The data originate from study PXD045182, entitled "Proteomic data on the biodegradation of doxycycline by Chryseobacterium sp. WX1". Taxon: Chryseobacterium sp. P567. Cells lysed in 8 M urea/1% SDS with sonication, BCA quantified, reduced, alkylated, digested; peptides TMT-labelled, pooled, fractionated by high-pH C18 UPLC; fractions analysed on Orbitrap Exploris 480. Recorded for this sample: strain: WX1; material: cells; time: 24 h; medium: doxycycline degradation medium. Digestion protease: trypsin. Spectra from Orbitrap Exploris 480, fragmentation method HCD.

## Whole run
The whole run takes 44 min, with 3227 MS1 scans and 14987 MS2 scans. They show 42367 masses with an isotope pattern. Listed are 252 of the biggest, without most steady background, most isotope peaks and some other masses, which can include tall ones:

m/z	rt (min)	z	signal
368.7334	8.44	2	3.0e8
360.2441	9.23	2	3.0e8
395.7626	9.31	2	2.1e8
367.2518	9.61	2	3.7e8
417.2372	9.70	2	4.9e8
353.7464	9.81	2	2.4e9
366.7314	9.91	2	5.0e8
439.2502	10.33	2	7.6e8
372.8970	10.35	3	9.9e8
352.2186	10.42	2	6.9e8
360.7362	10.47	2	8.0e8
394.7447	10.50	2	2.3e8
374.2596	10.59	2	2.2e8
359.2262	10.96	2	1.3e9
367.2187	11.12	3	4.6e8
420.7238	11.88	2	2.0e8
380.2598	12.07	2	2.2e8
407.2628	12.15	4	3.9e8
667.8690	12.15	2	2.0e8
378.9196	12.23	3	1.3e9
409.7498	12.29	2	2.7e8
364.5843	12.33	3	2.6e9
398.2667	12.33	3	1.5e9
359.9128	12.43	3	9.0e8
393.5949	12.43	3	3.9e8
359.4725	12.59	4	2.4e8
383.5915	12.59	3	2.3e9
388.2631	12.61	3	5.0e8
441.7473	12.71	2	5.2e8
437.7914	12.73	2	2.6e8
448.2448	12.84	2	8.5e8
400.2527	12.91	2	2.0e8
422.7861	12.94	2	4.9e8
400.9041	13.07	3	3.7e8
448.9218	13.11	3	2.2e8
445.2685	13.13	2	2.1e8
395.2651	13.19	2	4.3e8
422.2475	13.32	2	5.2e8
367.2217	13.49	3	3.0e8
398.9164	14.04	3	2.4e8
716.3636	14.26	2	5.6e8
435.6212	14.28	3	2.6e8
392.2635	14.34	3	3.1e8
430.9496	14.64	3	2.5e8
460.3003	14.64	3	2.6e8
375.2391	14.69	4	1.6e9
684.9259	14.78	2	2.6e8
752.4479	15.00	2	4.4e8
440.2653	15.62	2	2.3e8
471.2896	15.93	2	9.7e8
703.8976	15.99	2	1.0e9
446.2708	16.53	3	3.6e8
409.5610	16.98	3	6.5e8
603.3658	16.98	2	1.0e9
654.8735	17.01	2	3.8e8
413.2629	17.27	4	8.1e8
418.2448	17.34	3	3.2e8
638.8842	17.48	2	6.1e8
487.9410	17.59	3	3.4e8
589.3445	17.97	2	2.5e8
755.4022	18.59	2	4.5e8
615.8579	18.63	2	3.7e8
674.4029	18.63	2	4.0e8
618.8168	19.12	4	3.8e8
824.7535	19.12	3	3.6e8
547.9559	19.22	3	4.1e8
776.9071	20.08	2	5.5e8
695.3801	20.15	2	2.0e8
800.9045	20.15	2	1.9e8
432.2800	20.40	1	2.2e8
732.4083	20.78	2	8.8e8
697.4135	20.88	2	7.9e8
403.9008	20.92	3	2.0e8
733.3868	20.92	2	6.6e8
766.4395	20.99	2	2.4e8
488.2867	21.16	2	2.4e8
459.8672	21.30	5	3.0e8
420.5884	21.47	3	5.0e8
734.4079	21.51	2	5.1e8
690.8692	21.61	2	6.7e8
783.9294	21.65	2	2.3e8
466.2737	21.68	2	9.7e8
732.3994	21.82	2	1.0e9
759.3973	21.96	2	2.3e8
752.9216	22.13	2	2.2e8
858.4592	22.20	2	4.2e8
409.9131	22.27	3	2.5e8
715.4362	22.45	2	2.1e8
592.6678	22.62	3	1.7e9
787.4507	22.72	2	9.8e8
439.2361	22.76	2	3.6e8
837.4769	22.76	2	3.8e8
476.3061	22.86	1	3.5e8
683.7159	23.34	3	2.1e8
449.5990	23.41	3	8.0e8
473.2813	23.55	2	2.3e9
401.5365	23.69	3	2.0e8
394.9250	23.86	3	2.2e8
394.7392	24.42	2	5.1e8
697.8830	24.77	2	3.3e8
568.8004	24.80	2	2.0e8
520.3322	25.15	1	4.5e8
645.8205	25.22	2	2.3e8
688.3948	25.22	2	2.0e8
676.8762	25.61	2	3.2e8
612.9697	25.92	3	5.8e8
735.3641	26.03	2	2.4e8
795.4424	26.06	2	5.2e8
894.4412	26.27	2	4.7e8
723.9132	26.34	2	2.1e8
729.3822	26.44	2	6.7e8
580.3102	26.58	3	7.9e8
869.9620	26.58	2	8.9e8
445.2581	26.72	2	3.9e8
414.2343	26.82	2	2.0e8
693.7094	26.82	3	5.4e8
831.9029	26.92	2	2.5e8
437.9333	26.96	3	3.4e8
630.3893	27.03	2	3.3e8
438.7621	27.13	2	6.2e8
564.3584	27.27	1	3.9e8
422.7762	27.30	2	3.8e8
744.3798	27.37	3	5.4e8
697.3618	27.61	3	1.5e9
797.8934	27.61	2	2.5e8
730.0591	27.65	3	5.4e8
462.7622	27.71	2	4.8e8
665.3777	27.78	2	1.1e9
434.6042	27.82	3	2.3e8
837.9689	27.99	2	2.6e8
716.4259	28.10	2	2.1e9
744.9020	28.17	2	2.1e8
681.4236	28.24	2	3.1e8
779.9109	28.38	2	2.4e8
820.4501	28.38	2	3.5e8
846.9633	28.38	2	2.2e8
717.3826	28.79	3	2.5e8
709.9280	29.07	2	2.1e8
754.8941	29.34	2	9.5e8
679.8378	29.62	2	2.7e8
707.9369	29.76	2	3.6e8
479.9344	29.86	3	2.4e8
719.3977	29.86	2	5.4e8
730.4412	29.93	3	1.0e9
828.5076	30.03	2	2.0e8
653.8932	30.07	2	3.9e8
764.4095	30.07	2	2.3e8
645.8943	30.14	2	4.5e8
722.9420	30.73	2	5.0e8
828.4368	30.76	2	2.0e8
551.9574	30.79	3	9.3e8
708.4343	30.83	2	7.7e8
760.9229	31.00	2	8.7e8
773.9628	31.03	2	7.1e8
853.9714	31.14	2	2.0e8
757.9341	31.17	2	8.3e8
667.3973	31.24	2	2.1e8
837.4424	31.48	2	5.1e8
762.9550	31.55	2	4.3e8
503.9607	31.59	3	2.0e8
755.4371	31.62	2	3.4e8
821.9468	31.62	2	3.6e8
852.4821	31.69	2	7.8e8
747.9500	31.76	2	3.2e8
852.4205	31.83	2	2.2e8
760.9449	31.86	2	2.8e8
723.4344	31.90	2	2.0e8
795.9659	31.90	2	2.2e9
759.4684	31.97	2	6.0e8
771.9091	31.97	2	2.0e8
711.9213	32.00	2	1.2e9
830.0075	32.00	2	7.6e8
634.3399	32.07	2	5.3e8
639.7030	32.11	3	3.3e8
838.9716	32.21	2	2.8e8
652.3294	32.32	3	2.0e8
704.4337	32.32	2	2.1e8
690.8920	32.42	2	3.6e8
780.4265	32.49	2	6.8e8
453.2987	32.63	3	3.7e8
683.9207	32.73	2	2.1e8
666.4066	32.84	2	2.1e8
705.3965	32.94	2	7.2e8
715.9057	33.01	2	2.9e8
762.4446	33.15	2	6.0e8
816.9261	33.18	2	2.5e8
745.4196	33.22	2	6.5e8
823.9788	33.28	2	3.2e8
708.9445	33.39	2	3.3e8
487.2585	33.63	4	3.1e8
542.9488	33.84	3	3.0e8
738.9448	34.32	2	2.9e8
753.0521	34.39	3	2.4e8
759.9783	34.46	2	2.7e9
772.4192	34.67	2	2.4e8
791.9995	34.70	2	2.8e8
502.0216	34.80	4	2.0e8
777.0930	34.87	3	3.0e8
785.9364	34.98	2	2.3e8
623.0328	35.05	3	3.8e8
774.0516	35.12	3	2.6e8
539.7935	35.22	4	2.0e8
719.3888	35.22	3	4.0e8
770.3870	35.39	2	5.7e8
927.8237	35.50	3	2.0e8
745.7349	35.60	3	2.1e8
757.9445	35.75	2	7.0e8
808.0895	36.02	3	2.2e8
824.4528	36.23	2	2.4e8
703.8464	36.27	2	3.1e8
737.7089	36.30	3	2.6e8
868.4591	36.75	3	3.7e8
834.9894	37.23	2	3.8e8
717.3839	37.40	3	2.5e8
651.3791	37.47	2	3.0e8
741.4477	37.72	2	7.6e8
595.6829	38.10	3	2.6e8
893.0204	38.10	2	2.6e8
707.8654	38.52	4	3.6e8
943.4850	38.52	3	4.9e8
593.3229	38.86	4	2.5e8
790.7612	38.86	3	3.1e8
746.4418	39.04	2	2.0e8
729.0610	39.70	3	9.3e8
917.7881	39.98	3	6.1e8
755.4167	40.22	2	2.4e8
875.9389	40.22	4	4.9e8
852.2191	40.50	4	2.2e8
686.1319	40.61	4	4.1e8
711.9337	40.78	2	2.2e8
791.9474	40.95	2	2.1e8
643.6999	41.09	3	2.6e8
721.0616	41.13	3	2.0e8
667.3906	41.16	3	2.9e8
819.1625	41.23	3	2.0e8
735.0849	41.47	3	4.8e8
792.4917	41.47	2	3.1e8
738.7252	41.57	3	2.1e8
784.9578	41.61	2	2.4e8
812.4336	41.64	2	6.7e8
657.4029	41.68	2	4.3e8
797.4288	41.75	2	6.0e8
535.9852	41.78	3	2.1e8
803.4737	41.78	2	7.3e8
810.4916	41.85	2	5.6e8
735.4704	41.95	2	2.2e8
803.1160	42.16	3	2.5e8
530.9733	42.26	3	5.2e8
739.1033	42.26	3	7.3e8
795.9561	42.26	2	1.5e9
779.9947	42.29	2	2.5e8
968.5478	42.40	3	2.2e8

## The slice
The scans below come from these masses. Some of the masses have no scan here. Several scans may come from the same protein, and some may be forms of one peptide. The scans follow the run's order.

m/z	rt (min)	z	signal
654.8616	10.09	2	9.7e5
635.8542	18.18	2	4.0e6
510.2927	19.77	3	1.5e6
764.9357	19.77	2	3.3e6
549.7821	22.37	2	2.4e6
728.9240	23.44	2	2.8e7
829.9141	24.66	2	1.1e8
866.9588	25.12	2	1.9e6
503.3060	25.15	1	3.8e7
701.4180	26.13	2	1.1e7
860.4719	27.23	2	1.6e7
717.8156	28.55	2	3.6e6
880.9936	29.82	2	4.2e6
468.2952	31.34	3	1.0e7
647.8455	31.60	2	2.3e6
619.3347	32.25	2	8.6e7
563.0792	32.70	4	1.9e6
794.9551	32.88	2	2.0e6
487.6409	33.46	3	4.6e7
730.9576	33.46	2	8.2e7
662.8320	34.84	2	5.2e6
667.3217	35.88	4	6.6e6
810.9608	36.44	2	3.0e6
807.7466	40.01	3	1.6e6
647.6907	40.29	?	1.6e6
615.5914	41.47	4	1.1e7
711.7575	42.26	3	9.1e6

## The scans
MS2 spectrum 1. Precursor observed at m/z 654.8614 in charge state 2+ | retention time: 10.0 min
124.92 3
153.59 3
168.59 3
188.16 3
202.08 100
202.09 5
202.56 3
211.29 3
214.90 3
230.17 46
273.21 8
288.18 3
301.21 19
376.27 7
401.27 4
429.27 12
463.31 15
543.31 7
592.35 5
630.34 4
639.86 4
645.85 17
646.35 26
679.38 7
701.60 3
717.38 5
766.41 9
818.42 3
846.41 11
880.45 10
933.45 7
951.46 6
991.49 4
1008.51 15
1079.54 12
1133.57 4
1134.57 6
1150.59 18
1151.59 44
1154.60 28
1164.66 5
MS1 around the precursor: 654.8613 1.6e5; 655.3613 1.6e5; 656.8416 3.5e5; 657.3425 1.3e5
Assignment: [TMT6plex]-AQNSSESK[TMT6plex]
Confidence: 99%
From: Arc family DNA binding domain-containing protein (EU348_22110, A0A411DTL9, Chryseobacterium indologenes)
Peak annotations: 230.17 -> whole tag, 273.21 -> a_1, 301.21 -> b_1, 376.27 -> y_1, 401.27 -> a_2, 429.27 -> b_2, 463.31 -> y_2, 543.31 -> b_3, 592.35 -> y_3, 630.34 -> b_4, 645.85 -> precursor-H2O++, 646.35 -> precursor-NH3++, 679.38 -> y_4, 717.38 -> b_5, 766.41 -> y_5, 818.42 -> a_6, 846.41 -> b_6, 880.45 -> y_6, 933.45 -> b_7, 991.49 -> y_7-NH3, 1008.51 -> y_7

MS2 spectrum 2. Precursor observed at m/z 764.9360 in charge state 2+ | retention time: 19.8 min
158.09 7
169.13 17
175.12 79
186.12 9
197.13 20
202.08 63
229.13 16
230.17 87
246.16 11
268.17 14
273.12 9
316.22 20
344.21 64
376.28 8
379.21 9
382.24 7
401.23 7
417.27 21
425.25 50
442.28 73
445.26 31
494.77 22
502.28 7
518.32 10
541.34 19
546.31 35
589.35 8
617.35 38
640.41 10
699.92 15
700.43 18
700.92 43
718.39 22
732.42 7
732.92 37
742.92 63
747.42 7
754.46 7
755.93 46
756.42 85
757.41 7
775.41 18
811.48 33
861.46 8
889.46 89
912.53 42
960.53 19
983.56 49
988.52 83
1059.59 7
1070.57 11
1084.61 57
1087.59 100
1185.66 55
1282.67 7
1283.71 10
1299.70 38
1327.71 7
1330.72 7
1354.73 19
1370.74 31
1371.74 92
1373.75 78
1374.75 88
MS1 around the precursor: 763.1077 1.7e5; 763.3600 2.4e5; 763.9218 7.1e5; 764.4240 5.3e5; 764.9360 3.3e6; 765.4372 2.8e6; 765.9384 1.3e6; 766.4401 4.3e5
Assignment: [TMT6plex]-NTTATGNVVPVAR
Confidence: 99%
From: 2,3-bisphosphoglycerate-independent phosphoglycerate mutase (gpmI, A0A411DTC7, Chryseobacterium indologenes)
Peak annotations: 158.09 -> y_1-NH3, 169.13 -> VP-CO internal, 175.12 -> y_1, 197.13 -> VP internal, 229.13 -> y_2-NH3, 230.17 -> whole tag, 246.16 -> y_2, 268.17 -> PVA internal, 273.12 -> TGN internal, 316.22 -> a_1, 344.21 -> b_1, 417.27 -> a_2, 425.25 -> y_4-NH3, 442.28 -> y_4, 445.26 -> b_2, 518.32 -> a_3, 541.34 -> y_5, 546.31 -> b_3, 589.35 -> a_4, 617.35 -> b_4, 640.41 -> y_6, 718.39 -> b_5, 747.42 -> a_6, 754.46 -> y_7, 755.93 -> precursor-H2O++, 756.42 -> precursor-NH3++, 775.41 -> b_6, 811.48 -> y_8, 861.46 -> a_7, 889.46 -> b_7, 912.53 -> y_9, 960.53 -> a_8, 983.56 -> y_10, 988.52 -> b_8, 1059.59 -> a_9, 1070.57 -> b_9-NH3, 1084.61 -> y_11, 1087.59 -> b_9, 1185.66 -> y_12, 1283.71 -> b_11

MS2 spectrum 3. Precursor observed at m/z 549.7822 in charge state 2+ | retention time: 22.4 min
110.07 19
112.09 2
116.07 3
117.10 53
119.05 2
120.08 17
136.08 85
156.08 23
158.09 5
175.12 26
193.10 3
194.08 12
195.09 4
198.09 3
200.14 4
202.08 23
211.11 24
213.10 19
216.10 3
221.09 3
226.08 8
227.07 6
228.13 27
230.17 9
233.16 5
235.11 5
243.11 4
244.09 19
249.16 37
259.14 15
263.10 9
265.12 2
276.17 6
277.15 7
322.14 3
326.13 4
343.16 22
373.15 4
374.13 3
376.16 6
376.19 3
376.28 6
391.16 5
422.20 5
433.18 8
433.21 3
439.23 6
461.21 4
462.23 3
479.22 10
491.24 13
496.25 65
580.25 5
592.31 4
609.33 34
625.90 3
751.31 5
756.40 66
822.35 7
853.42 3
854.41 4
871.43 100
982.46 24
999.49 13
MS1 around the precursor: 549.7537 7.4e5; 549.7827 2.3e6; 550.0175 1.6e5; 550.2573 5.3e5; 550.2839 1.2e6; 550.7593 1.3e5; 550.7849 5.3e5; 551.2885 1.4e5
Assignment: VQDFIGYTR
Confidence: 99%
From: Peptidase M61 (EU348_15740, A0A411DQB2, Chryseobacterium indologenes)
Peak annotations: 112.09 -> immonium R-NH3, 120.08 -> immonium F, 136.08 -> immonium Y, 158.09 -> y_1-NH3, 175.12 -> y_1, 193.10 -> GY-CO internal, 200.14 -> a_2, 211.11 -> b_2-NH3, 216.10 -> QD-CO internal, 221.09 -> GY internal, 228.13 -> b_2, 235.11 -> DF-CO internal, 244.09 -> QD internal, 259.14 -> y_2-NH3, 263.10 -> DF internal, 265.12 -> YT internal, 276.17 -> y_2, 322.14 -> GYT internal, 326.13 -> b_3-NH3, 343.16 -> b_3, 376.19 -> DFI internal, 391.16 -> QDF internal, 422.20 -> y_3-NH3, 433.21 -> DFIG internal, 439.23 -> y_3, 479.22 -> y_4-NH3, 491.24 -> y_8-H2O++, 496.25 -> y_4, 592.31 -> y_5-NH3, 609.33 -> y_5, 756.40 -> y_6, 853.42 -> y_7-H2O, 854.41 -> y_7-NH3, 871.43 -> y_7, 982.46 -> y_8-NH3, 999.49 -> y_8

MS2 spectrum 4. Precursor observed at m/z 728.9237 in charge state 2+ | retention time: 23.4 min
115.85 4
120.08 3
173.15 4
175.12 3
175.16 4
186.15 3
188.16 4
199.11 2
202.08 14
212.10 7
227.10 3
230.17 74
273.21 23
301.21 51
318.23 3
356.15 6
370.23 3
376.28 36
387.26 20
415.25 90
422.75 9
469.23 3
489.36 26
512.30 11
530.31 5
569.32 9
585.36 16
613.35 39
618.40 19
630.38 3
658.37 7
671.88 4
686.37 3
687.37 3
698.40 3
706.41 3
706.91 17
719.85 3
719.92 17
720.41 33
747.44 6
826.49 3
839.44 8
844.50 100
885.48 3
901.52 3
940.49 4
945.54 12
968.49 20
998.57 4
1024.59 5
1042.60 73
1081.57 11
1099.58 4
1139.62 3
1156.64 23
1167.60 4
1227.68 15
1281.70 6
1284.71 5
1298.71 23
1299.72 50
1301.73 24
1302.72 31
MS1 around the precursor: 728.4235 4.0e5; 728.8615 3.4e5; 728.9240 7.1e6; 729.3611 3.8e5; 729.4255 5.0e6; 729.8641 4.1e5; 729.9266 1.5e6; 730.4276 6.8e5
Assignment: [TMT6plex]-ANPTPEELK[TMT6plex]
Confidence: 99%
From: Peptidase M61 (EU348_15740, A0A411DQB2, Chryseobacterium indologenes)
Peak annotations: 199.11 -> PT internal, 212.10 -> NP internal, 227.10 -> PE internal, 230.17 -> whole tag, 273.21 -> a_1, 301.21 -> b_1, 356.15 -> PEE internal, 376.28 -> y_1, 387.26 -> a_2, 415.25 -> b_2, 422.75 -> y_5++, 469.23 -> PEEL internal, 489.36 -> y_2, 512.30 -> b_3, 585.36 -> a_4, 613.35 -> b_4, 618.40 -> y_3, 719.92 -> precursor-H2O++, 720.41 -> precursor-NH3++, 747.44 -> y_4, 826.49 -> y_5-H2O, 839.44 -> b_6, 844.50 -> y_5, 940.49 -> a_7, 945.54 -> y_6, 968.49 -> b_7, 1024.59 -> y_7-H2O, 1042.60 -> y_7, 1081.57 -> b_8, 1139.62 -> y_8-NH3, 1156.64 -> y_8

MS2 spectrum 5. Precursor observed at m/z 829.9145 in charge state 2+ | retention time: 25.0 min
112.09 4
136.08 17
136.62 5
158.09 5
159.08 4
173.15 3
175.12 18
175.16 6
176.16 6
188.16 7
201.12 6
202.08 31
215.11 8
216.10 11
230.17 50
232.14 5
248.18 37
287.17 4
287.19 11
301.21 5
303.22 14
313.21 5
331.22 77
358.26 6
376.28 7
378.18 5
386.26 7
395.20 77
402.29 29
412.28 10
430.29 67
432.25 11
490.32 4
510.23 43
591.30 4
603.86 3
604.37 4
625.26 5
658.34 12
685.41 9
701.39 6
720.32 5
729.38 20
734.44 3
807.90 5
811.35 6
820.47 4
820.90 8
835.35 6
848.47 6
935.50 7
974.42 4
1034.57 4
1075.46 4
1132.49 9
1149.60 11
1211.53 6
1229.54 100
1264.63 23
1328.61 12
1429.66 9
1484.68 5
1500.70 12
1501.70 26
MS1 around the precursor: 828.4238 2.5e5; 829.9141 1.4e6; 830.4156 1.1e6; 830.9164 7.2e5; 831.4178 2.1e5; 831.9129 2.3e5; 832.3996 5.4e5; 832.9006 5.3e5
Assignment: [TMT6plex]-TVPGTYSVDDYGR
Confidence: 99%
From: Peptidase M61 (EU348_15740, A0A411DQB2, Chryseobacterium indologenes)
Peak annotations: 112.09 -> immonium R-NH3, 136.08 -> immonium Y, 158.09 -> y_1-NH3, 159.08 -> GT internal, 175.12 -> y_1, 215.11 -> y_2-NH3, 230.17 -> whole tag, 232.14 -> y_2, 303.22 -> a_1, 331.22 -> b_1, 378.18 -> y_3-NH3, 395.20 -> y_3, 402.29 -> a_2, 412.28 -> b_2-H2O, 430.29 -> b_2, 510.23 -> y_4, 625.26 -> y_5, 685.41 -> b_5, 811.35 -> y_7, 820.47 -> a_6, 820.90 -> precursor-H2O++, 848.47 -> b_6, 935.50 -> b_7, 974.42 -> y_8, 1034.57 -> b_8, 1075.46 -> y_9, 1132.49 -> y_10, 1149.60 -> b_9, 1211.53 -> y_11-H2O, 1229.54 -> y_11, 1264.63 -> b_10, 1328.61 -> y_12

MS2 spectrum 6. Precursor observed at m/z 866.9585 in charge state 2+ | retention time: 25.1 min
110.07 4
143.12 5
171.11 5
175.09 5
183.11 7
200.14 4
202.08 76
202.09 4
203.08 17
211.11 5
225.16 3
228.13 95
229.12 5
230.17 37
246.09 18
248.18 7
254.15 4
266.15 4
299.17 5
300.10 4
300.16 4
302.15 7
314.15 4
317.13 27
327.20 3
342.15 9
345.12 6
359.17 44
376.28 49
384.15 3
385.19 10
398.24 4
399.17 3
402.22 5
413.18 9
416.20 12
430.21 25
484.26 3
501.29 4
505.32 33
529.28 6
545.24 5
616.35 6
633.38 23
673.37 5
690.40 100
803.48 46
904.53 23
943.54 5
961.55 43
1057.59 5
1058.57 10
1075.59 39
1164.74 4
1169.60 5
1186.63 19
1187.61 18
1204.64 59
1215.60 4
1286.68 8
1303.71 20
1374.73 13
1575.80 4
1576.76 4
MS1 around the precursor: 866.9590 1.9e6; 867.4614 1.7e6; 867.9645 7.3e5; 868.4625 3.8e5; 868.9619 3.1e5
Assignment: LNMAVENGTLGQEK[TMT6plex]
Confidence: 99%
From: 2,3-bisphosphoglycerate-independent phosphoglycerate mutase (gpmI, A0A411DTC7, Chryseobacterium indologenes)
Peak annotations: 143.12 -> AV-CO internal, 171.11 -> AV internal, 175.09 -> MA-CO internal, 200.14 -> a_2, 203.08 -> MA internal, 211.11 -> b_2-NH3, 228.13 -> b_2, 229.12 -> VE internal, 230.17 -> whole tag, 246.09 -> NM internal, 299.17 -> LGQ internal, 300.16 -> AVE internal, 302.15 -> MAV internal, 317.13 -> NMA internal, 342.15 -> b_3-NH3, 359.17 -> b_3, 376.28 -> y_1, 402.22 -> a_4, 413.18 -> b_4-NH3, 416.20 -> NMAV internal, 430.21 -> b_4, 501.29 -> a_5, 505.32 -> y_2, 529.28 -> b_5, 616.35 -> y_3-NH3, 633.38 -> y_3, 673.37 -> y_4-NH3, 690.40 -> y_4, 803.48 -> y_5, 904.53 -> y_6, 943.54 -> y_7-H2O, 961.55 -> y_7, 1057.59 -> y_8-H2O, 1058.57 -> y_8-NH3, 1075.59 -> y_8, 1186.63 -> y_9-H2O, 1187.61 -> y_9-NH3, 1204.64 -> y_9, 1286.68 -> y_10-NH3, 1303.71 -> y_10, 1374.73 -> y_11

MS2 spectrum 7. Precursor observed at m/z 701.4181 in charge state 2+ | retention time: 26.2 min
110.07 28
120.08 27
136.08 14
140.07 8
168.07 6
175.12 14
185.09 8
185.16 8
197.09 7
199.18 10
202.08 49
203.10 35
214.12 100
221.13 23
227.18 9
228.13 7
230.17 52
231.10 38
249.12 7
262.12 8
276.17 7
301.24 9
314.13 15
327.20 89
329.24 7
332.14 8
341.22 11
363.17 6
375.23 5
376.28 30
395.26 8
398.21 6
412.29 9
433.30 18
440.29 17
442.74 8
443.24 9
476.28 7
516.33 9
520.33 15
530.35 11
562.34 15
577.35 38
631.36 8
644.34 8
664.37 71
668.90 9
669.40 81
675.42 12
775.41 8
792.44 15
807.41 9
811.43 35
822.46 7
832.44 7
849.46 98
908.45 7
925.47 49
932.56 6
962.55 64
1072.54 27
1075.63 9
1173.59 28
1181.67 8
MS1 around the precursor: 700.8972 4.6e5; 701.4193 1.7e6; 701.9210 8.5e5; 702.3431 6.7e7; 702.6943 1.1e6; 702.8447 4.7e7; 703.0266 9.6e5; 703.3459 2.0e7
Assignment: VNLIIGQSGSGK[TMT6plex]
Confidence: 99%
From: ATP-binding cassette domain-containing protein (EG352_13820, A0A2P1DW00, Chryseobacterium indologenes)
Peak annotations: 197.09 -> b_2-NH3, 199.18 -> LI-CO internal, 214.12 -> b_2, 227.18 -> LI internal, 228.13 -> NL internal, 230.17 -> whole tag, 327.20 -> b_3, 341.22 -> NLI internal, 376.28 -> y_1, 412.29 -> a_4, 433.30 -> y_2, 440.29 -> b_4, 520.33 -> y_3, 577.35 -> y_4, 775.41 -> y_6-NH3, 792.44 -> y_6, 832.44 -> y_7-NH3, 849.46 -> y_7, 962.55 -> y_8, 1075.63 -> y_9

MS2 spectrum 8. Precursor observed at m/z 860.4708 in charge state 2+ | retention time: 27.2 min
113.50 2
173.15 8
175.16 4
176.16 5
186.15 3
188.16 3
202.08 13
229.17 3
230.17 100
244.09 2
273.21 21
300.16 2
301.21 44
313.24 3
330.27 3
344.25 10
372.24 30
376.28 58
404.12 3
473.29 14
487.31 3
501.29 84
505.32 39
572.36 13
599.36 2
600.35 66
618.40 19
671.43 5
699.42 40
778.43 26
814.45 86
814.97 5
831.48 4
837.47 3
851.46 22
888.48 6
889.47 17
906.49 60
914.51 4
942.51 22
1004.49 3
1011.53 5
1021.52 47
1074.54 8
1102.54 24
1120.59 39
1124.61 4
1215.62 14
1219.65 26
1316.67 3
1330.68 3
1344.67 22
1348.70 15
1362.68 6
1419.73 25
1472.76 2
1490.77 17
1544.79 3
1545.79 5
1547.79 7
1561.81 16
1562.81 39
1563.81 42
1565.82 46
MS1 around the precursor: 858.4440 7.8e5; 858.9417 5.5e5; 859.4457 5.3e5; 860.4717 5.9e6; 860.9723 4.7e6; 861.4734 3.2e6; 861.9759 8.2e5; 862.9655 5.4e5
Assignment: [TMT6plex]-AAEVVDQC[Carbamidomethyl]IEK[TMT6plex]
Confidence: 99%
From: 2,3-bisphosphoglycerate-independent phosphoglycerate mutase (gpmI, A0A411DTC7, Chryseobacterium indologenes)
Peak annotations: 230.17 -> whole tag, 244.09 -> DQ internal, 273.21 -> a_1, 300.16 -> AEV internal, 301.21 -> b_1, 344.25 -> a_2, 372.24 -> b_2, 376.28 -> y_1, 404.12 -> DQC[Carbamidomethyl] internal, 473.29 -> a_3, 487.31 -> y_2-H2O, 501.29 -> b_3, 505.32 -> y_2, 572.36 -> a_4, 600.35 -> b_4, 618.40 -> y_3, 671.43 -> a_5, 699.42 -> b_5, 778.43 -> y_4, 814.45 -> b_6, 851.46 -> precursor-H2O++, 888.48 -> y_5-H2O, 889.47 -> y_5-NH3, 906.49 -> y_5, 914.51 -> a_7, 942.51 -> b_7, 1004.49 -> y_6-NH3, 1021.52 -> y_6, 1074.54 -> a_8, 1102.54 -> b_8, 1120.59 -> y_7, 1215.62 -> b_9, 1219.65 -> y_8, 1316.67 -> a_10, 1330.68 -> y_9-H2O, 1344.67 -> b_10, 1348.70 -> y_9, 1419.73 -> y_10

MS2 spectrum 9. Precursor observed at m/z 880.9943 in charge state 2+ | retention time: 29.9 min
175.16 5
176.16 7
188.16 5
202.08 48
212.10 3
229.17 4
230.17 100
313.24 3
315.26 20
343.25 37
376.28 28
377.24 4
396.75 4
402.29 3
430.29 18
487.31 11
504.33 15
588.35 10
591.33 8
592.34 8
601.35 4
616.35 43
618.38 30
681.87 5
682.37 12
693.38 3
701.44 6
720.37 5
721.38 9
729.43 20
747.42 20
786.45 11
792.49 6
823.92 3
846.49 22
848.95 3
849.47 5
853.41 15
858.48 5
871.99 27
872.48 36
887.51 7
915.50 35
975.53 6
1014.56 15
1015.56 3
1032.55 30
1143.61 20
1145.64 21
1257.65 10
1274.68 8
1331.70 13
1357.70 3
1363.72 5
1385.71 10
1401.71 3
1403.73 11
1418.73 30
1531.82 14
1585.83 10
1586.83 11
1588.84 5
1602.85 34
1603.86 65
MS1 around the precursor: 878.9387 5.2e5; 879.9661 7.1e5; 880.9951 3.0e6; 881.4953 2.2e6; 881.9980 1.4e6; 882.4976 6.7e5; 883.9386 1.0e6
Assignment: [TMT6plex]-LSGELGEVENQK[TMT6plex]
Confidence: 99%
From: non-specific protein-tyrosine kinase (EG352_10420, A0AAD1DWC8, Chryseobacterium indologenes)
Peak annotations: 230.17 -> whole tag, 315.26 -> a_1, 343.25 -> b_1, 376.28 -> y_1, 402.29 -> a_2, 430.29 -> b_2, 487.31 -> b_3, 504.33 -> y_2, 588.35 -> a_4, 601.35 -> y_3-NH3, 616.35 -> b_4, 618.38 -> y_3, 701.44 -> a_5, 729.43 -> b_5, 747.42 -> y_4, 786.45 -> b_6, 846.49 -> y_5, 871.99 -> precursor-H2O++, 872.48 -> precursor-NH3++, 887.51 -> a_7, 915.50 -> b_7, 975.53 -> y_6, 1014.56 -> b_8, 1032.55 -> y_7, 1143.61 -> b_9, 1145.64 -> y_8, 1257.65 -> b_10, 1274.68 -> y_9, 1331.70 -> y_10, 1385.71 -> b_11, 1401.71 -> y_11-NH3, 1418.73 -> y_11

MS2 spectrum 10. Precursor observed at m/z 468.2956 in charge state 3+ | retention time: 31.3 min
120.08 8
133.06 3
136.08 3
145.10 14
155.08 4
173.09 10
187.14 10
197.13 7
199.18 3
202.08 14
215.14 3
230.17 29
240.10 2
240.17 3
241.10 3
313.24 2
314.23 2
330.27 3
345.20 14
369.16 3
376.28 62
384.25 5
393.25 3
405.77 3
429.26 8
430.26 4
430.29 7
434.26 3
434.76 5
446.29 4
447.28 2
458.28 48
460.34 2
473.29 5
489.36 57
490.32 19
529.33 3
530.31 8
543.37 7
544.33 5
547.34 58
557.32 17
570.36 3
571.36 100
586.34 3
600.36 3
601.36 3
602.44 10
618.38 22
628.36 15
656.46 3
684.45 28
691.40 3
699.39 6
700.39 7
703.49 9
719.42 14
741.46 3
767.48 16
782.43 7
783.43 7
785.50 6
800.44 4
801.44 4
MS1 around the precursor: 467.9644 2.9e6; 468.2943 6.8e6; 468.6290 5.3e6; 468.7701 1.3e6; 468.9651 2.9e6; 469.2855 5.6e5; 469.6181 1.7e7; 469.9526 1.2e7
Assignment: [TMT6plex]-DILITAGNK[TMT6plex]
Confidence: 99%
From: ATP-binding cassette domain-containing protein (EG352_13820, A0A2P1DW00, Chryseobacterium indologenes)
Peak annotations: 145.10 -> TA-CO internal, 155.08 -> TA-H2O internal, 173.09 -> TA internal, 187.14 -> IT-CO internal, 197.13 -> IT-H2O internal, 215.14 -> IT internal, 230.17 -> whole tag, 345.20 -> b_1, 376.28 -> y_1, 458.28 -> b_2, 490.32 -> y_2, 529.33 -> y_3-H2O, 530.31 -> y_3-NH3, 543.37 -> a_3, 547.34 -> y_3, 571.36 -> b_3, 600.36 -> y_4-H2O, 601.36 -> y_4-NH3, 618.38 -> y_4, 656.46 -> a_4, 684.45 -> b_4, 719.42 -> y_5, 767.48 -> b_5-H2O, 785.50 -> b_5

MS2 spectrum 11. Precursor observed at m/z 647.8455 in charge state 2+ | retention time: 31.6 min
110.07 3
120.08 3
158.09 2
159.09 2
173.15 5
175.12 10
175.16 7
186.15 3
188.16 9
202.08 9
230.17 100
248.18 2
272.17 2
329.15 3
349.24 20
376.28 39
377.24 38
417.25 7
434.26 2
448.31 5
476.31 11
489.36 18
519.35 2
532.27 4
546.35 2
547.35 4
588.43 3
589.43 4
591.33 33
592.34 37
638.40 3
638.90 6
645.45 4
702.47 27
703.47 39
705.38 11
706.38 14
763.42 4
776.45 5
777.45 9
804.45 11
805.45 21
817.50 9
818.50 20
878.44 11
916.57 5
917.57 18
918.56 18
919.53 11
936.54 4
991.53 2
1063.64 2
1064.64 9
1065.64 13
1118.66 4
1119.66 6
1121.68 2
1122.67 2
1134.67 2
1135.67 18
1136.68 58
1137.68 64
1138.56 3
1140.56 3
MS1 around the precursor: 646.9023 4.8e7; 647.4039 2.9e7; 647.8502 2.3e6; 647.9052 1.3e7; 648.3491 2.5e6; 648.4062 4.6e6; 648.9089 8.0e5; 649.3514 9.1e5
Assignment: [TMT6plex]-FGLTDDLER
Confidence: 85%
From: Uncharacterized protein (EU348_03280, A0A411DIZ5, Chryseobacterium indologenes)
Peak annotations: 120.08 -> immonium F, 158.09 -> y_1-NH3, 175.12 -> y_1, 230.17 -> whole tag, 349.24 -> a_1, 377.24 -> b_1, 417.25 -> y_3, 434.26 -> b_2, 519.35 -> a_3, 532.27 -> y_4, 547.35 -> b_3, 763.42 -> b_5, 878.44 -> b_6, 991.53 -> b_7

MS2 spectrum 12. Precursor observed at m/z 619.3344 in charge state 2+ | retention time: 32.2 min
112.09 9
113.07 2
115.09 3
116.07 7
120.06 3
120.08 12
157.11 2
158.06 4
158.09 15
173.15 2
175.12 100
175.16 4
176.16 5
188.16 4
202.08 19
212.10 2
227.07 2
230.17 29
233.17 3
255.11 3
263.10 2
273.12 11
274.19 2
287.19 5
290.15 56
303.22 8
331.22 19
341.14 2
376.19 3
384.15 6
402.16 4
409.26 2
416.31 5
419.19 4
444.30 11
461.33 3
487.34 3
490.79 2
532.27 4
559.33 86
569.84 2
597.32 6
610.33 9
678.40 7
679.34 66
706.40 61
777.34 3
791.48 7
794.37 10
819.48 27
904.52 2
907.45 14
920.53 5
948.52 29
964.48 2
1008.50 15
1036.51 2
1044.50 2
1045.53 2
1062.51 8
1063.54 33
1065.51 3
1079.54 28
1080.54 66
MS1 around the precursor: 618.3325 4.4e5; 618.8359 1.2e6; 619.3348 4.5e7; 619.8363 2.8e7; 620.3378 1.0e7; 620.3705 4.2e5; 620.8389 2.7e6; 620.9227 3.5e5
Assignment: [TMT6plex]-TLDFIEDR
Confidence: 99%
From: non-specific protein-tyrosine kinase (EG352_10420, A0AAD1DWC8, Chryseobacterium indologenes)
Peak annotations: 112.09 -> immonium R-NH3, 120.08 -> immonium F, 157.11 -> y_1-H2O, 158.09 -> y_1-NH3, 175.12 -> y_1, 230.17 -> whole tag, 263.10 -> DF internal, 273.12 -> y_2-NH3, 290.15 -> y_2, 303.22 -> a_1, 331.22 -> b_1, 376.19 -> LDF internal, 402.16 -> y_3-NH3, 416.31 -> a_2, 419.19 -> y_3, 444.30 -> b_2, 532.27 -> y_4, 559.33 -> b_3, 610.33 -> precursor-H2O++, 678.40 -> a_4, 679.34 -> y_5, 706.40 -> b_4, 777.34 -> y_6-NH3, 791.48 -> a_5, 794.37 -> y_6, 819.48 -> b_5, 907.45 -> y_7, 920.53 -> a_6, 948.52 -> b_6, 1045.53 -> b_7-H2O, 1063.54 -> b_7

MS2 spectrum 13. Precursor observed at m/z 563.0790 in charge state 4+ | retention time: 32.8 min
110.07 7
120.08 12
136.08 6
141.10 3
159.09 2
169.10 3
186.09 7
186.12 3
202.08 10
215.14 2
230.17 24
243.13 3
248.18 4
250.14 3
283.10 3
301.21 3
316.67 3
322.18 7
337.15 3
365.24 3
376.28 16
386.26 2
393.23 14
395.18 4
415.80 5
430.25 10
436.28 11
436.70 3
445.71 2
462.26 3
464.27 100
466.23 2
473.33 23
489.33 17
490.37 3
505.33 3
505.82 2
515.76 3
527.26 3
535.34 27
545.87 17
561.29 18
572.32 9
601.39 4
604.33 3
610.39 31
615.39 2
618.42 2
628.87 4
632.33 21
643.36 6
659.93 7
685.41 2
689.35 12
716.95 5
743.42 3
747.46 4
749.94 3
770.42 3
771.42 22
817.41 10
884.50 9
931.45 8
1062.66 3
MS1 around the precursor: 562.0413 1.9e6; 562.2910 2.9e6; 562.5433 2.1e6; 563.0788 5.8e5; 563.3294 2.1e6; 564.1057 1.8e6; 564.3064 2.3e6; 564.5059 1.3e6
Assignment: [TMT6plex]-AEMAGQNVEIFK[TMT6plex]PK[TMT6plex]
Confidence: 99%
From: Thymidine kinase (tdk, A0AAD1DW02, Chryseobacterium indologenes)
Peak annotations: 120.08 -> immonium F, 230.17 -> whole tag, 301.21 -> b_1, 376.28 -> y_1, 415.80 -> y_3++, 430.25 -> b_2, 473.33 -> y_2, 489.33 -> y_4++, 545.87 -> y_5++, 561.29 -> b_3, 601.39 -> y_6-H2O++, 604.33 -> a_4, 610.39 -> y_6++, 618.42 -> IFK[TMT6plex] internal, 632.33 -> b_4, 659.93 -> y_7++, 689.35 -> b_5, 716.95 -> y_8++, 747.46 -> EIFK[TMT6plex] internal, 817.41 -> b_6, 931.45 -> b_7

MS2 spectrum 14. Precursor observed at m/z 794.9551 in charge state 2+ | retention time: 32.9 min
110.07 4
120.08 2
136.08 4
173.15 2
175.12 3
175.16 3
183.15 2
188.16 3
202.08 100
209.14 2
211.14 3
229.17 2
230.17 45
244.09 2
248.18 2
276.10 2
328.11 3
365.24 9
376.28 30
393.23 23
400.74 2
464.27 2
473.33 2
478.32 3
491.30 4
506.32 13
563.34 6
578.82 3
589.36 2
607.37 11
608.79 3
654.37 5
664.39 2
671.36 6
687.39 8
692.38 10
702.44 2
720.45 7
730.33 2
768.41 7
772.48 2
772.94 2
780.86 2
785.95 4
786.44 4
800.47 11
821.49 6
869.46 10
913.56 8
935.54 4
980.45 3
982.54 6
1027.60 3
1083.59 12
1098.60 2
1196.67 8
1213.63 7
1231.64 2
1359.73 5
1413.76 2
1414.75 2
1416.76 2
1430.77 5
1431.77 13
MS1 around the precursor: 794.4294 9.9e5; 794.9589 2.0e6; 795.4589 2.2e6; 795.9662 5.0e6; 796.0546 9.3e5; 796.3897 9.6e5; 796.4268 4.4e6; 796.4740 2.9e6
Assignment: [TMT6plex]-YITLTNYDK[TMT6plex]
Confidence: 99%
From: 2,3-bisphosphoglycerate-independent phosphoglycerate mutase (gpmI, A0A411DTC7, Chryseobacterium indologenes)
Peak annotations: 136.08 -> immonium Y, 230.17 -> whole tag, 365.24 -> a_1, 376.28 -> y_1, 393.23 -> b_1, 478.32 -> a_2, 491.30 -> y_2, 506.32 -> b_2, 589.36 -> b_3-H2O, 607.37 -> b_3, 654.37 -> y_3, 702.44 -> b_4-H2O, 720.45 -> b_4, 768.41 -> y_4, 785.95 -> precursor-H2O++, 786.44 -> precursor-NH3++, 821.49 -> b_5, 869.46 -> y_5, 935.54 -> b_6, 982.54 -> y_6, 1083.59 -> y_7, 1098.60 -> b_7, 1196.67 -> y_8, 1213.63 -> b_8

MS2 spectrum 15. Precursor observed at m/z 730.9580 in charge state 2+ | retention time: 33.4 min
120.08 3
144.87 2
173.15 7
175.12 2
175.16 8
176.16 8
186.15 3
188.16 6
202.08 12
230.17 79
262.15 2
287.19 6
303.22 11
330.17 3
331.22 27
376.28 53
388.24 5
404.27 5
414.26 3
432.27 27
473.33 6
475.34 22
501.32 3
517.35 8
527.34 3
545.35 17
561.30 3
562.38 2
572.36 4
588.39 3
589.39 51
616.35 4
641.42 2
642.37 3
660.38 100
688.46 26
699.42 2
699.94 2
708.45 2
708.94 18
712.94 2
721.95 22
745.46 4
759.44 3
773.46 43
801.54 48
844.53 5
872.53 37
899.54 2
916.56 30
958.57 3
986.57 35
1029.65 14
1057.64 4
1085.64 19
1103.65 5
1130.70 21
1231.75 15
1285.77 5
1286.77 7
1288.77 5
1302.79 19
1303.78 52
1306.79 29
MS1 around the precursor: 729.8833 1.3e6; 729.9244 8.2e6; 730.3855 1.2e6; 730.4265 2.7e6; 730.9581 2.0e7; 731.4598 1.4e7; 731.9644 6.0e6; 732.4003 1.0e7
Assignment: [TMT6plex]-TTIDLVNVK[TMT6plex]
Confidence: 99%
From: Peptidase M61 (EU348_15740, A0A411DQB2, Chryseobacterium indologenes)
Peak annotations: 230.17 -> whole tag, 303.22 -> a_1, 330.17 -> TID internal, 331.22 -> b_1, 376.28 -> y_1, 404.27 -> a_2, 414.26 -> b_2-H2O, 432.27 -> b_2, 475.34 -> y_2, 517.35 -> a_3, 527.34 -> b_3-H2O, 545.35 -> b_3, 572.36 -> y_3-NH3, 589.39 -> y_3, 642.37 -> b_4-H2O, 660.38 -> b_4, 688.46 -> y_4, 721.95 -> precursor-H2O++, 745.46 -> a_5, 773.46 -> b_5, 801.54 -> y_5, 844.53 -> a_6, 872.53 -> b_6, 899.54 -> y_6-NH3, 916.56 -> y_6, 958.57 -> a_7, 986.57 -> b_7, 1029.65 -> y_7, 1057.64 -> a_8, 1085.64 -> b_8, 1130.70 -> y_8

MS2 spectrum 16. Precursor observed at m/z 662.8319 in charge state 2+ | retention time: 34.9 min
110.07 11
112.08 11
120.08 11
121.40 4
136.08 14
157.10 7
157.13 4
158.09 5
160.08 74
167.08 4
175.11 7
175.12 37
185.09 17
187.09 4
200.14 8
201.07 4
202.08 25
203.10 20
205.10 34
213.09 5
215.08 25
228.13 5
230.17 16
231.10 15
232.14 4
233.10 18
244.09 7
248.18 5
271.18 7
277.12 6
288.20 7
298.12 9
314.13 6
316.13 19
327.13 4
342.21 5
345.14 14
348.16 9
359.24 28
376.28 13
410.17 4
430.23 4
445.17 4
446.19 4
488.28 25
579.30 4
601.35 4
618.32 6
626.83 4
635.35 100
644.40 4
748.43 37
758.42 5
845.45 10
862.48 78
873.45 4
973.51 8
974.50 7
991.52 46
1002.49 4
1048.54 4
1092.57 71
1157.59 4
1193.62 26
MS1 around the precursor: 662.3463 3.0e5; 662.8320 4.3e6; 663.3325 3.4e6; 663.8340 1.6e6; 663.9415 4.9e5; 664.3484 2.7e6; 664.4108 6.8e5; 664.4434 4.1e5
Assignment: MTTENIFEAIR
Confidence: 99%
From: Uncharacterized protein (EU348_03280, A0A411DIZ5, Chryseobacterium indologenes)
Peak annotations: 120.08 -> immonium F, 158.09 -> y_1-NH3, 175.11 -> TT-CO internal, 175.12 -> y_1, 185.09 -> TT-H2O internal, 200.14 -> NI-CO internal, 203.10 -> TT internal, 205.10 -> a_2, 213.09 -> TE-H2O internal, 215.08 -> b_2-H2O, 228.13 -> NI internal, 231.10 -> TE internal, 233.10 -> b_2, 244.09 -> EN internal, 271.18 -> y_2-NH3, 277.12 -> FE internal, 288.20 -> y_2, 316.13 -> b_3-H2O, 327.13 -> TEN-H2O internal, 342.21 -> y_3-NH3, 345.14 -> TEN internal, 348.16 -> FEA internal, 359.24 -> y_3, 445.17 -> b_4-H2O, 446.19 -> TTEN internal, 488.28 -> y_4, 618.32 -> y_5-NH3, 635.35 -> y_5, 748.43 -> y_6, 845.45 -> y_7-NH3, 862.48 -> y_7, 973.51 -> y_8-H2O, 974.50 -> y_8-NH3, 991.52 -> y_8, 1092.57 -> y_9, 1193.62 -> y_10

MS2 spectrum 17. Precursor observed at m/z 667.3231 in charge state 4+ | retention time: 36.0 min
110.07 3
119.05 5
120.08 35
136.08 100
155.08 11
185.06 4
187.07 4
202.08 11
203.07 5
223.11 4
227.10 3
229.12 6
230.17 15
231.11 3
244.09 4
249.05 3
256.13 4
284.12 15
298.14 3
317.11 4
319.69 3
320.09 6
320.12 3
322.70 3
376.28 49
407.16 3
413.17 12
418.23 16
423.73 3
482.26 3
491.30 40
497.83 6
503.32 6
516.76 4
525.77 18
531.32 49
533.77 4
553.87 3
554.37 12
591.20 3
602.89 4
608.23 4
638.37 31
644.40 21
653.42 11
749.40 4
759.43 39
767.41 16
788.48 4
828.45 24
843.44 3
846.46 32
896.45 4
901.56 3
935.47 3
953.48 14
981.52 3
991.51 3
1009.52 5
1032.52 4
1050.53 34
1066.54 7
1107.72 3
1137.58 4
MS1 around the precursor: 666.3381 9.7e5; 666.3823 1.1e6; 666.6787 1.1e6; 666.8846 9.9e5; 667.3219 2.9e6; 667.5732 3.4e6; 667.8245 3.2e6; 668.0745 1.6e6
Assignment: [TMT6plex]-GMIIDSYGADSNYPGEEFDK[TMT6plex]
Confidence: 99%
From: Phosphoribosylpyrophosphate synthetase (EU348_19715, A0A411DSE5, Chryseobacterium indologenes)
Peak annotations: 120.08 -> immonium F, 136.08 -> immonium Y, 155.08 -> PG internal, 185.06 -> DS-H2O internal, 187.07 -> AD internal, 203.07 -> DS internal, 229.12 -> ID internal, 230.17 -> whole tag, 244.09 -> GAD internal, 284.12 -> PGE internal, 317.11 -> DSN internal, 319.69 -> y_3++, 376.28 -> y_1, 407.16 -> YGAD internal, 413.17 -> PGEE internal, 418.23 -> b_2, 491.30 -> y_2, 503.32 -> a_3, 516.76 -> y_7-H2O++, 525.77 -> y_7++, 531.32 -> b_3, 638.37 -> y_3, 644.40 -> b_4, 749.40 -> y_4-H2O, 759.43 -> b_5, 767.41 -> y_4, 828.45 -> b_6-H2O, 846.46 -> b_6, 896.45 -> y_5, 935.47 -> y_6-H2O, 953.48 -> y_6, 981.52 -> a_7, 991.51 -> b_7-H2O, 1009.52 -> b_7, 1032.52 -> y_7-H2O, 1050.53 -> y_7, 1066.54 -> b_8, 1137.58 -> b_9

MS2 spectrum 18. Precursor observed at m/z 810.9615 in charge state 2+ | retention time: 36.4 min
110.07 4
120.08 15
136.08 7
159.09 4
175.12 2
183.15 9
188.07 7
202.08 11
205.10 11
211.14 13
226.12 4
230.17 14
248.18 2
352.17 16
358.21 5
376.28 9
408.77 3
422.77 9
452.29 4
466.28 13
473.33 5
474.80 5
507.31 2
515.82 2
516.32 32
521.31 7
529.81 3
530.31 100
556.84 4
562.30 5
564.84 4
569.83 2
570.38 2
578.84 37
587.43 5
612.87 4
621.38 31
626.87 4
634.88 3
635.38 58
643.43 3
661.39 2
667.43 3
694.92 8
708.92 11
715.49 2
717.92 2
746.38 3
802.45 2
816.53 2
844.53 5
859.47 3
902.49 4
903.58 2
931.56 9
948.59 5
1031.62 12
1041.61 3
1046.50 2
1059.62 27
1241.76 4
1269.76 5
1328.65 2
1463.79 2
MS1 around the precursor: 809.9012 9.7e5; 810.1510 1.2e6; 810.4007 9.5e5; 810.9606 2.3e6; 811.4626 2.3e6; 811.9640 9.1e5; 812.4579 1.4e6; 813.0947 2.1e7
Assignment: [TMT6plex]-K[TMT6plex]QESQPLFW
Confidence: 99%
From: Peptidase M61 (EU348_15740, A0A411DQB2, Chryseobacterium indologenes)
Peak annotations: 120.08 -> immonium F, 159.09 -> immonium W, 183.15 -> PL-CO internal, 205.10 -> y_1, 211.14 -> PL internal, 226.12 -> QP internal, 230.17 -> whole tag, 352.17 -> y_2, 358.21 -> PLF internal, 466.28 -> b_4++, 521.31 -> b_5-H2O++, 530.31 -> b_5++, 562.30 -> y_4, 569.83 -> b_6-H2O++, 578.84 -> b_6++, 587.43 -> b_1, 626.87 -> b_7-NH3++, 635.38 -> b_7++, 708.92 -> b_8++, 715.49 -> b_2, 802.45 -> precursor-NH3++, 816.53 -> a_3, 844.53 -> b_3, 931.56 -> b_4, 1031.62 -> a_5, 1041.61 -> b_5-H2O, 1059.62 -> b_5, 1241.76 -> a_7, 1269.76 -> b_7

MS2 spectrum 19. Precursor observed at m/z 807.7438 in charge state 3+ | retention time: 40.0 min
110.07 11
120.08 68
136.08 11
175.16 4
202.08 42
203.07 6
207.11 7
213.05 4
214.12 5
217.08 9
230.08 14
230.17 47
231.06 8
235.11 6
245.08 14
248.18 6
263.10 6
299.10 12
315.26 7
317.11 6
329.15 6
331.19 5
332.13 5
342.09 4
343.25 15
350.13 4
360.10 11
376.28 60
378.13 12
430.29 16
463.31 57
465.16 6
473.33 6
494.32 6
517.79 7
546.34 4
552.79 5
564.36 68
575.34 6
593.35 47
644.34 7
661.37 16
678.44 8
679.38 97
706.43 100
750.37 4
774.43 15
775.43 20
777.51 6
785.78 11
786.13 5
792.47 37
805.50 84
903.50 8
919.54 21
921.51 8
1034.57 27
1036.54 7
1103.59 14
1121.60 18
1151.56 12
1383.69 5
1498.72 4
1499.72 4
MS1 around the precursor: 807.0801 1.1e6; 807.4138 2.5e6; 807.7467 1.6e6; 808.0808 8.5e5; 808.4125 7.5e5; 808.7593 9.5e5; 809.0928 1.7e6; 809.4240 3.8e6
Assignment: [TMT6plex]-ISYLVNDSFDDELDTSK[TMT6plex] via the M+2 peak
Confidence: 90%
From: Peptidase M61 (EU348_15740, A0A411DQB2, Chryseobacterium indologenes)
Peak annotations: 120.08 -> immonium F, 136.08 -> immonium Y, 203.07 -> DS internal, 207.11 -> SF-CO internal, 214.12 -> VN internal, 217.08 -> DT internal, 230.08 -> ND internal, 230.17 -> whole tag, 231.06 -> DD internal, 235.11 -> SF internal, 245.08 -> DE internal, 263.10 -> FD internal, 299.10 -> NDS-H2O internal, 315.26 -> a_1, 317.11 -> NDS internal, 329.15 -> VND internal, 331.19 -> y_4-H2O++, 332.13 -> DSF-H2O internal, 342.09 -> DDE-H2O internal, 343.25 -> b_1, 350.13 -> DSF internal, 360.10 -> DDE internal, 376.28 -> y_1, 378.13 -> FDD internal, 430.29 -> b_2, 463.31 -> y_2, 465.16 -> DSFD internal, 546.34 -> y_3-H2O, 564.36 -> y_3, 575.34 -> b_3-H2O, 593.35 -> b_3, 661.37 -> y_4-H2O, 678.44 -> a_4, 679.38 -> y_4, 706.43 -> b_4, 775.43 -> y_5-NH3, 777.51 -> a_5, 792.47 -> y_5, 805.50 -> b_5, 903.50 -> y_6-H2O, 919.54 -> b_6, 921.51 -> y_6, 1034.57 -> b_7, 1036.54 -> y_7, 1103.59 -> b_8-H2O, 1121.60 -> b_8, 1151.56 -> y_8, 1383.69 -> b_10, 1498.72 -> b_11, 1499.72 -> b_11 M+1

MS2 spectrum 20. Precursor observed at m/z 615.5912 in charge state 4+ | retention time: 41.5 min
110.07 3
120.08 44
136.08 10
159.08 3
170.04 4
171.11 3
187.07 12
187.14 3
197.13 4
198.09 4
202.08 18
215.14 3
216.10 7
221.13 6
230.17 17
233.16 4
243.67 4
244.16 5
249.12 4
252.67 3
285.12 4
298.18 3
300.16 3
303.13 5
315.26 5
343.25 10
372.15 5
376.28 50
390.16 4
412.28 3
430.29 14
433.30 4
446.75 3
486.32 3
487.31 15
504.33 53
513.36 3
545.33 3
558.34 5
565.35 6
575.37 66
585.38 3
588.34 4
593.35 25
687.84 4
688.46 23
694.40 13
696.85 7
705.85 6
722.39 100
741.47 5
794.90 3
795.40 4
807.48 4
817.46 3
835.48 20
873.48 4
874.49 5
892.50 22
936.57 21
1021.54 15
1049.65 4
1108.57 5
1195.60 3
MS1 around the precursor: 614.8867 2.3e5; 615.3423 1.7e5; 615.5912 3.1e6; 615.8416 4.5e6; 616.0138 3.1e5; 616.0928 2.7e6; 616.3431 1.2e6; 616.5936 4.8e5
Assignment: [TMT6plex]-ISYELGESSNTITFLAQK[TMT6plex]
Confidence: 99%
From: Crp/Fnr family transcriptional regulator (EG352_13675, A0A1Z3W6A9, Chryseobacterium indologenes)
Peak annotations: 120.08 -> immonium F, 136.08 -> immonium Y, 159.08 -> GE-CO internal, 171.11 -> LG internal, 187.07 -> GE internal, 187.14 -> TI-CO internal, 197.13 -> TI-H2O internal, 198.09 -> NT-H2O internal, 215.14 -> TI internal, 216.10 -> NT internal, 221.13 -> TF-CO internal, 230.17 -> whole tag, 244.16 -> y_2-NH3++, 249.12 -> TF internal, 252.67 -> y_2++, 285.12 -> SNT-H2O internal, 300.16 -> ELG internal, 303.13 -> SNT internal, 315.26 -> a_1, 343.25 -> b_1, 376.28 -> y_1, 390.16 -> SSNT internal, 412.28 -> b_2-H2O, 430.29 -> b_2, 486.32 -> y_2-H2O, 487.31 -> y_2-NH3, 504.33 -> y_2, 558.34 -> y_3-NH3, 565.35 -> a_3, 575.37 -> y_3, 593.35 -> b_3, 688.46 -> y_4, 694.40 -> a_4, 722.39 -> b_4, 807.48 -> a_5, 817.46 -> b_5-H2O, 835.48 -> b_5, 874.49 -> b_6-H2O, 892.50 -> b_6, 936.57 -> y_6, 1021.54 -> b_7, 1049.65 -> y_7, 1108.57 -> b_8, 1195.60 -> b_9

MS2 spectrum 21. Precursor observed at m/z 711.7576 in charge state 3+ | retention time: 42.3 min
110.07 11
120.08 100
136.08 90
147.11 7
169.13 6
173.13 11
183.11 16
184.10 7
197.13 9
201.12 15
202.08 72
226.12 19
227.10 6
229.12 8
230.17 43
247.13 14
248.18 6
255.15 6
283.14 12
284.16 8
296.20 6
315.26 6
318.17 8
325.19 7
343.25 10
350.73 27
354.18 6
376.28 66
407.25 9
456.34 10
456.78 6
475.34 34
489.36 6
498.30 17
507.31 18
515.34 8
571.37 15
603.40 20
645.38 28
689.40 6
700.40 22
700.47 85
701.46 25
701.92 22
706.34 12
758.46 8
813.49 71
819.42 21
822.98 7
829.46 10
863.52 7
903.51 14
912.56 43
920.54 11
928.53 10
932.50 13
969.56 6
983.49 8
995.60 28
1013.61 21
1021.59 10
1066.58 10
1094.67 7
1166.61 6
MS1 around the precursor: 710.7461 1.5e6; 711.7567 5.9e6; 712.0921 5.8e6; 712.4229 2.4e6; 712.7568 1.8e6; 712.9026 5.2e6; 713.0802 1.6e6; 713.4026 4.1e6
Assignment: [TMT6plex]-LIDELVTVTGYPQVK[TMT6plex]
Confidence: 99%
From: a variant or close relative of Peptidase M61 (EU348_15740, A0A411DQB2, Chryseobacterium indologenes)
Peak annotations: 136.08 -> immonium Y, 173.13 -> VT-CO internal, 183.11 -> VT-H2O internal, 201.12 -> VT internal, 226.12 -> PQ internal, 229.12 -> ID internal, 230.17 -> whole tag, 315.26 -> a_1, 325.19 -> PQV internal, 343.25 -> b_1, 350.73 -> y_4++, 376.28 -> y_1, 456.34 -> b_2, 475.34 -> y_2, 571.37 -> b_3, 603.40 -> y_3, 813.49 -> b_5, 863.52 -> y_5, 903.51 -> y_6-NH3, 912.56 -> b_6, 920.54 -> y_6, 995.60 -> b_7-H2O, 1013.61 -> b_7, 1021.59 -> y_7, 1094.67 -> b_8-H2O

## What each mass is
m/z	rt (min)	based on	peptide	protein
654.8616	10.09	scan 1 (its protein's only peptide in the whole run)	[TMT6plex]-AQNSSESK[TMT6plex]	Arc family DNA binding domain-containing protein (A0A411DTL9) (rests on one peptide)
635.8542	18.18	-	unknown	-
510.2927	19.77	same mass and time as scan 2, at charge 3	[TMT6plex]-NTTATGNVVPVAR	gpmI
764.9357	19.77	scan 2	[TMT6plex]-NTTATGNVVPVAR	gpmI
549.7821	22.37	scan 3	VQDFIGYTR	Peptidase M61 (A0A411DQB2)
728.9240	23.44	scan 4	[TMT6plex]-ANPTPEELK[TMT6plex]	Peptidase M61 (A0A411DQB2)
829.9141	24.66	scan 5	[TMT6plex]-TVPGTYSVDDYGR	Peptidase M61 (A0A411DQB2)
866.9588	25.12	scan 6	LNMAVENGTLGQEK[TMT6plex]	gpmI
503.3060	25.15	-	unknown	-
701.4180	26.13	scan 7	VNLIIGQSGSGK[TMT6plex]	ATP-binding cassette domain-containing protein (A0A2P1DW00)
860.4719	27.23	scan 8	[TMT6plex]-AAEVVDQC[Carbamidomethyl]IEK[TMT6plex]	gpmI
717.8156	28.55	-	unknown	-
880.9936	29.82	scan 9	[TMT6plex]-LSGELGEVENQK[TMT6plex]	non-specific protein-tyrosine kinase (A0AAD1DWC8)
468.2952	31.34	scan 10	[TMT6plex]-DILITAGNK[TMT6plex]	ATP-binding cassette domain-containing protein (A0A2P1DW00)
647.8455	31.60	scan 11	[TMT6plex]-FGLTDDLER	Uncharacterized protein (A0A411DIZ5)
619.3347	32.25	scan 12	[TMT6plex]-TLDFIEDR	non-specific protein-tyrosine kinase (A0AAD1DWC8)
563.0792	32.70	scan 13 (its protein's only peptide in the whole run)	[TMT6plex]-AEMAGQNVEIFK[TMT6plex]PK[TMT6plex]	tdk (rests on one peptide)
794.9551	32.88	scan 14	[TMT6plex]-YITLTNYDK[TMT6plex]	gpmI
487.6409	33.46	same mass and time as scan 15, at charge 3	[TMT6plex]-TTIDLVNVK[TMT6plex]	Peptidase M61 (A0A411DQB2)
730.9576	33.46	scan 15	[TMT6plex]-TTIDLVNVK[TMT6plex]	Peptidase M61 (A0A411DQB2)
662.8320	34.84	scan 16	MTTENIFEAIR	Uncharacterized protein (A0A411DIZ5)
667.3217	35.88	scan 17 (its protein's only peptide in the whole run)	[TMT6plex]-GMIIDSYGADSNYPGEEFDK[TMT6plex]	Phosphoribosylpyrophosphate synthetase (A0A411DSE5) (rests on one peptide)
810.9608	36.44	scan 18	[TMT6plex]-K[TMT6plex]QESQPLFW	Peptidase M61 (A0A411DQB2)
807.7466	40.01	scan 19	[TMT6plex]-ISYLVNDSFDDELDTSK[TMT6plex] via the M+2 peak	Peptidase M61 (A0A411DQB2)
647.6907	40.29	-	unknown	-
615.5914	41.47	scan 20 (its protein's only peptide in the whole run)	[TMT6plex]-ISYELGESSNTITFLAQK[TMT6plex]	Crp/Fnr family transcriptional regulator (A0A1Z3W6A9) (rests on one peptide)
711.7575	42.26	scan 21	[TMT6plex]-LIDELVTVTGYPQVK[TMT6plex]	a variant or close relative of Peptidase M61 (A0A411DQB2)

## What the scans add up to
- Scans 2, 6, 8 and 14: 4 peptides of 2,3-bisphosphoglycerate-independent phosphoglycerate mutase (gpmI, A0A411DTC7, Chryseobacterium indologenes). These scans cover residues 81-94, 239-251, 292-300 and 419-429 of its 513 residues.
- Scans 3, 4, 5, 15, 18, 19 and 21: 7 peptides of Peptidase M61 (EU348_15740, A0A411DQB2, Chryseobacterium indologenes) or of its close relatives.
- Scans 7 and 10: 2 peptides of ATP-binding cassette domain-containing protein (EG352_13820, A0A2P1DW00, Chryseobacterium indologenes). These scans cover residues 29-40 and 223-231 of its 271 residues.
- Scans 9 and 12: 2 peptides of non-specific protein-tyrosine kinase (EG352_10420, A0AAD1DWC8, Chryseobacterium indologenes). These scans cover residues 282-289 and 293-304 of its 799 residues.
- Scans 11 and 16: 2 peptides of Uncharacterized protein (EU348_03280, A0A411DIZ5, Chryseobacterium indologenes). These scans cover residues 1-11 and 173-181 of its 237 residues.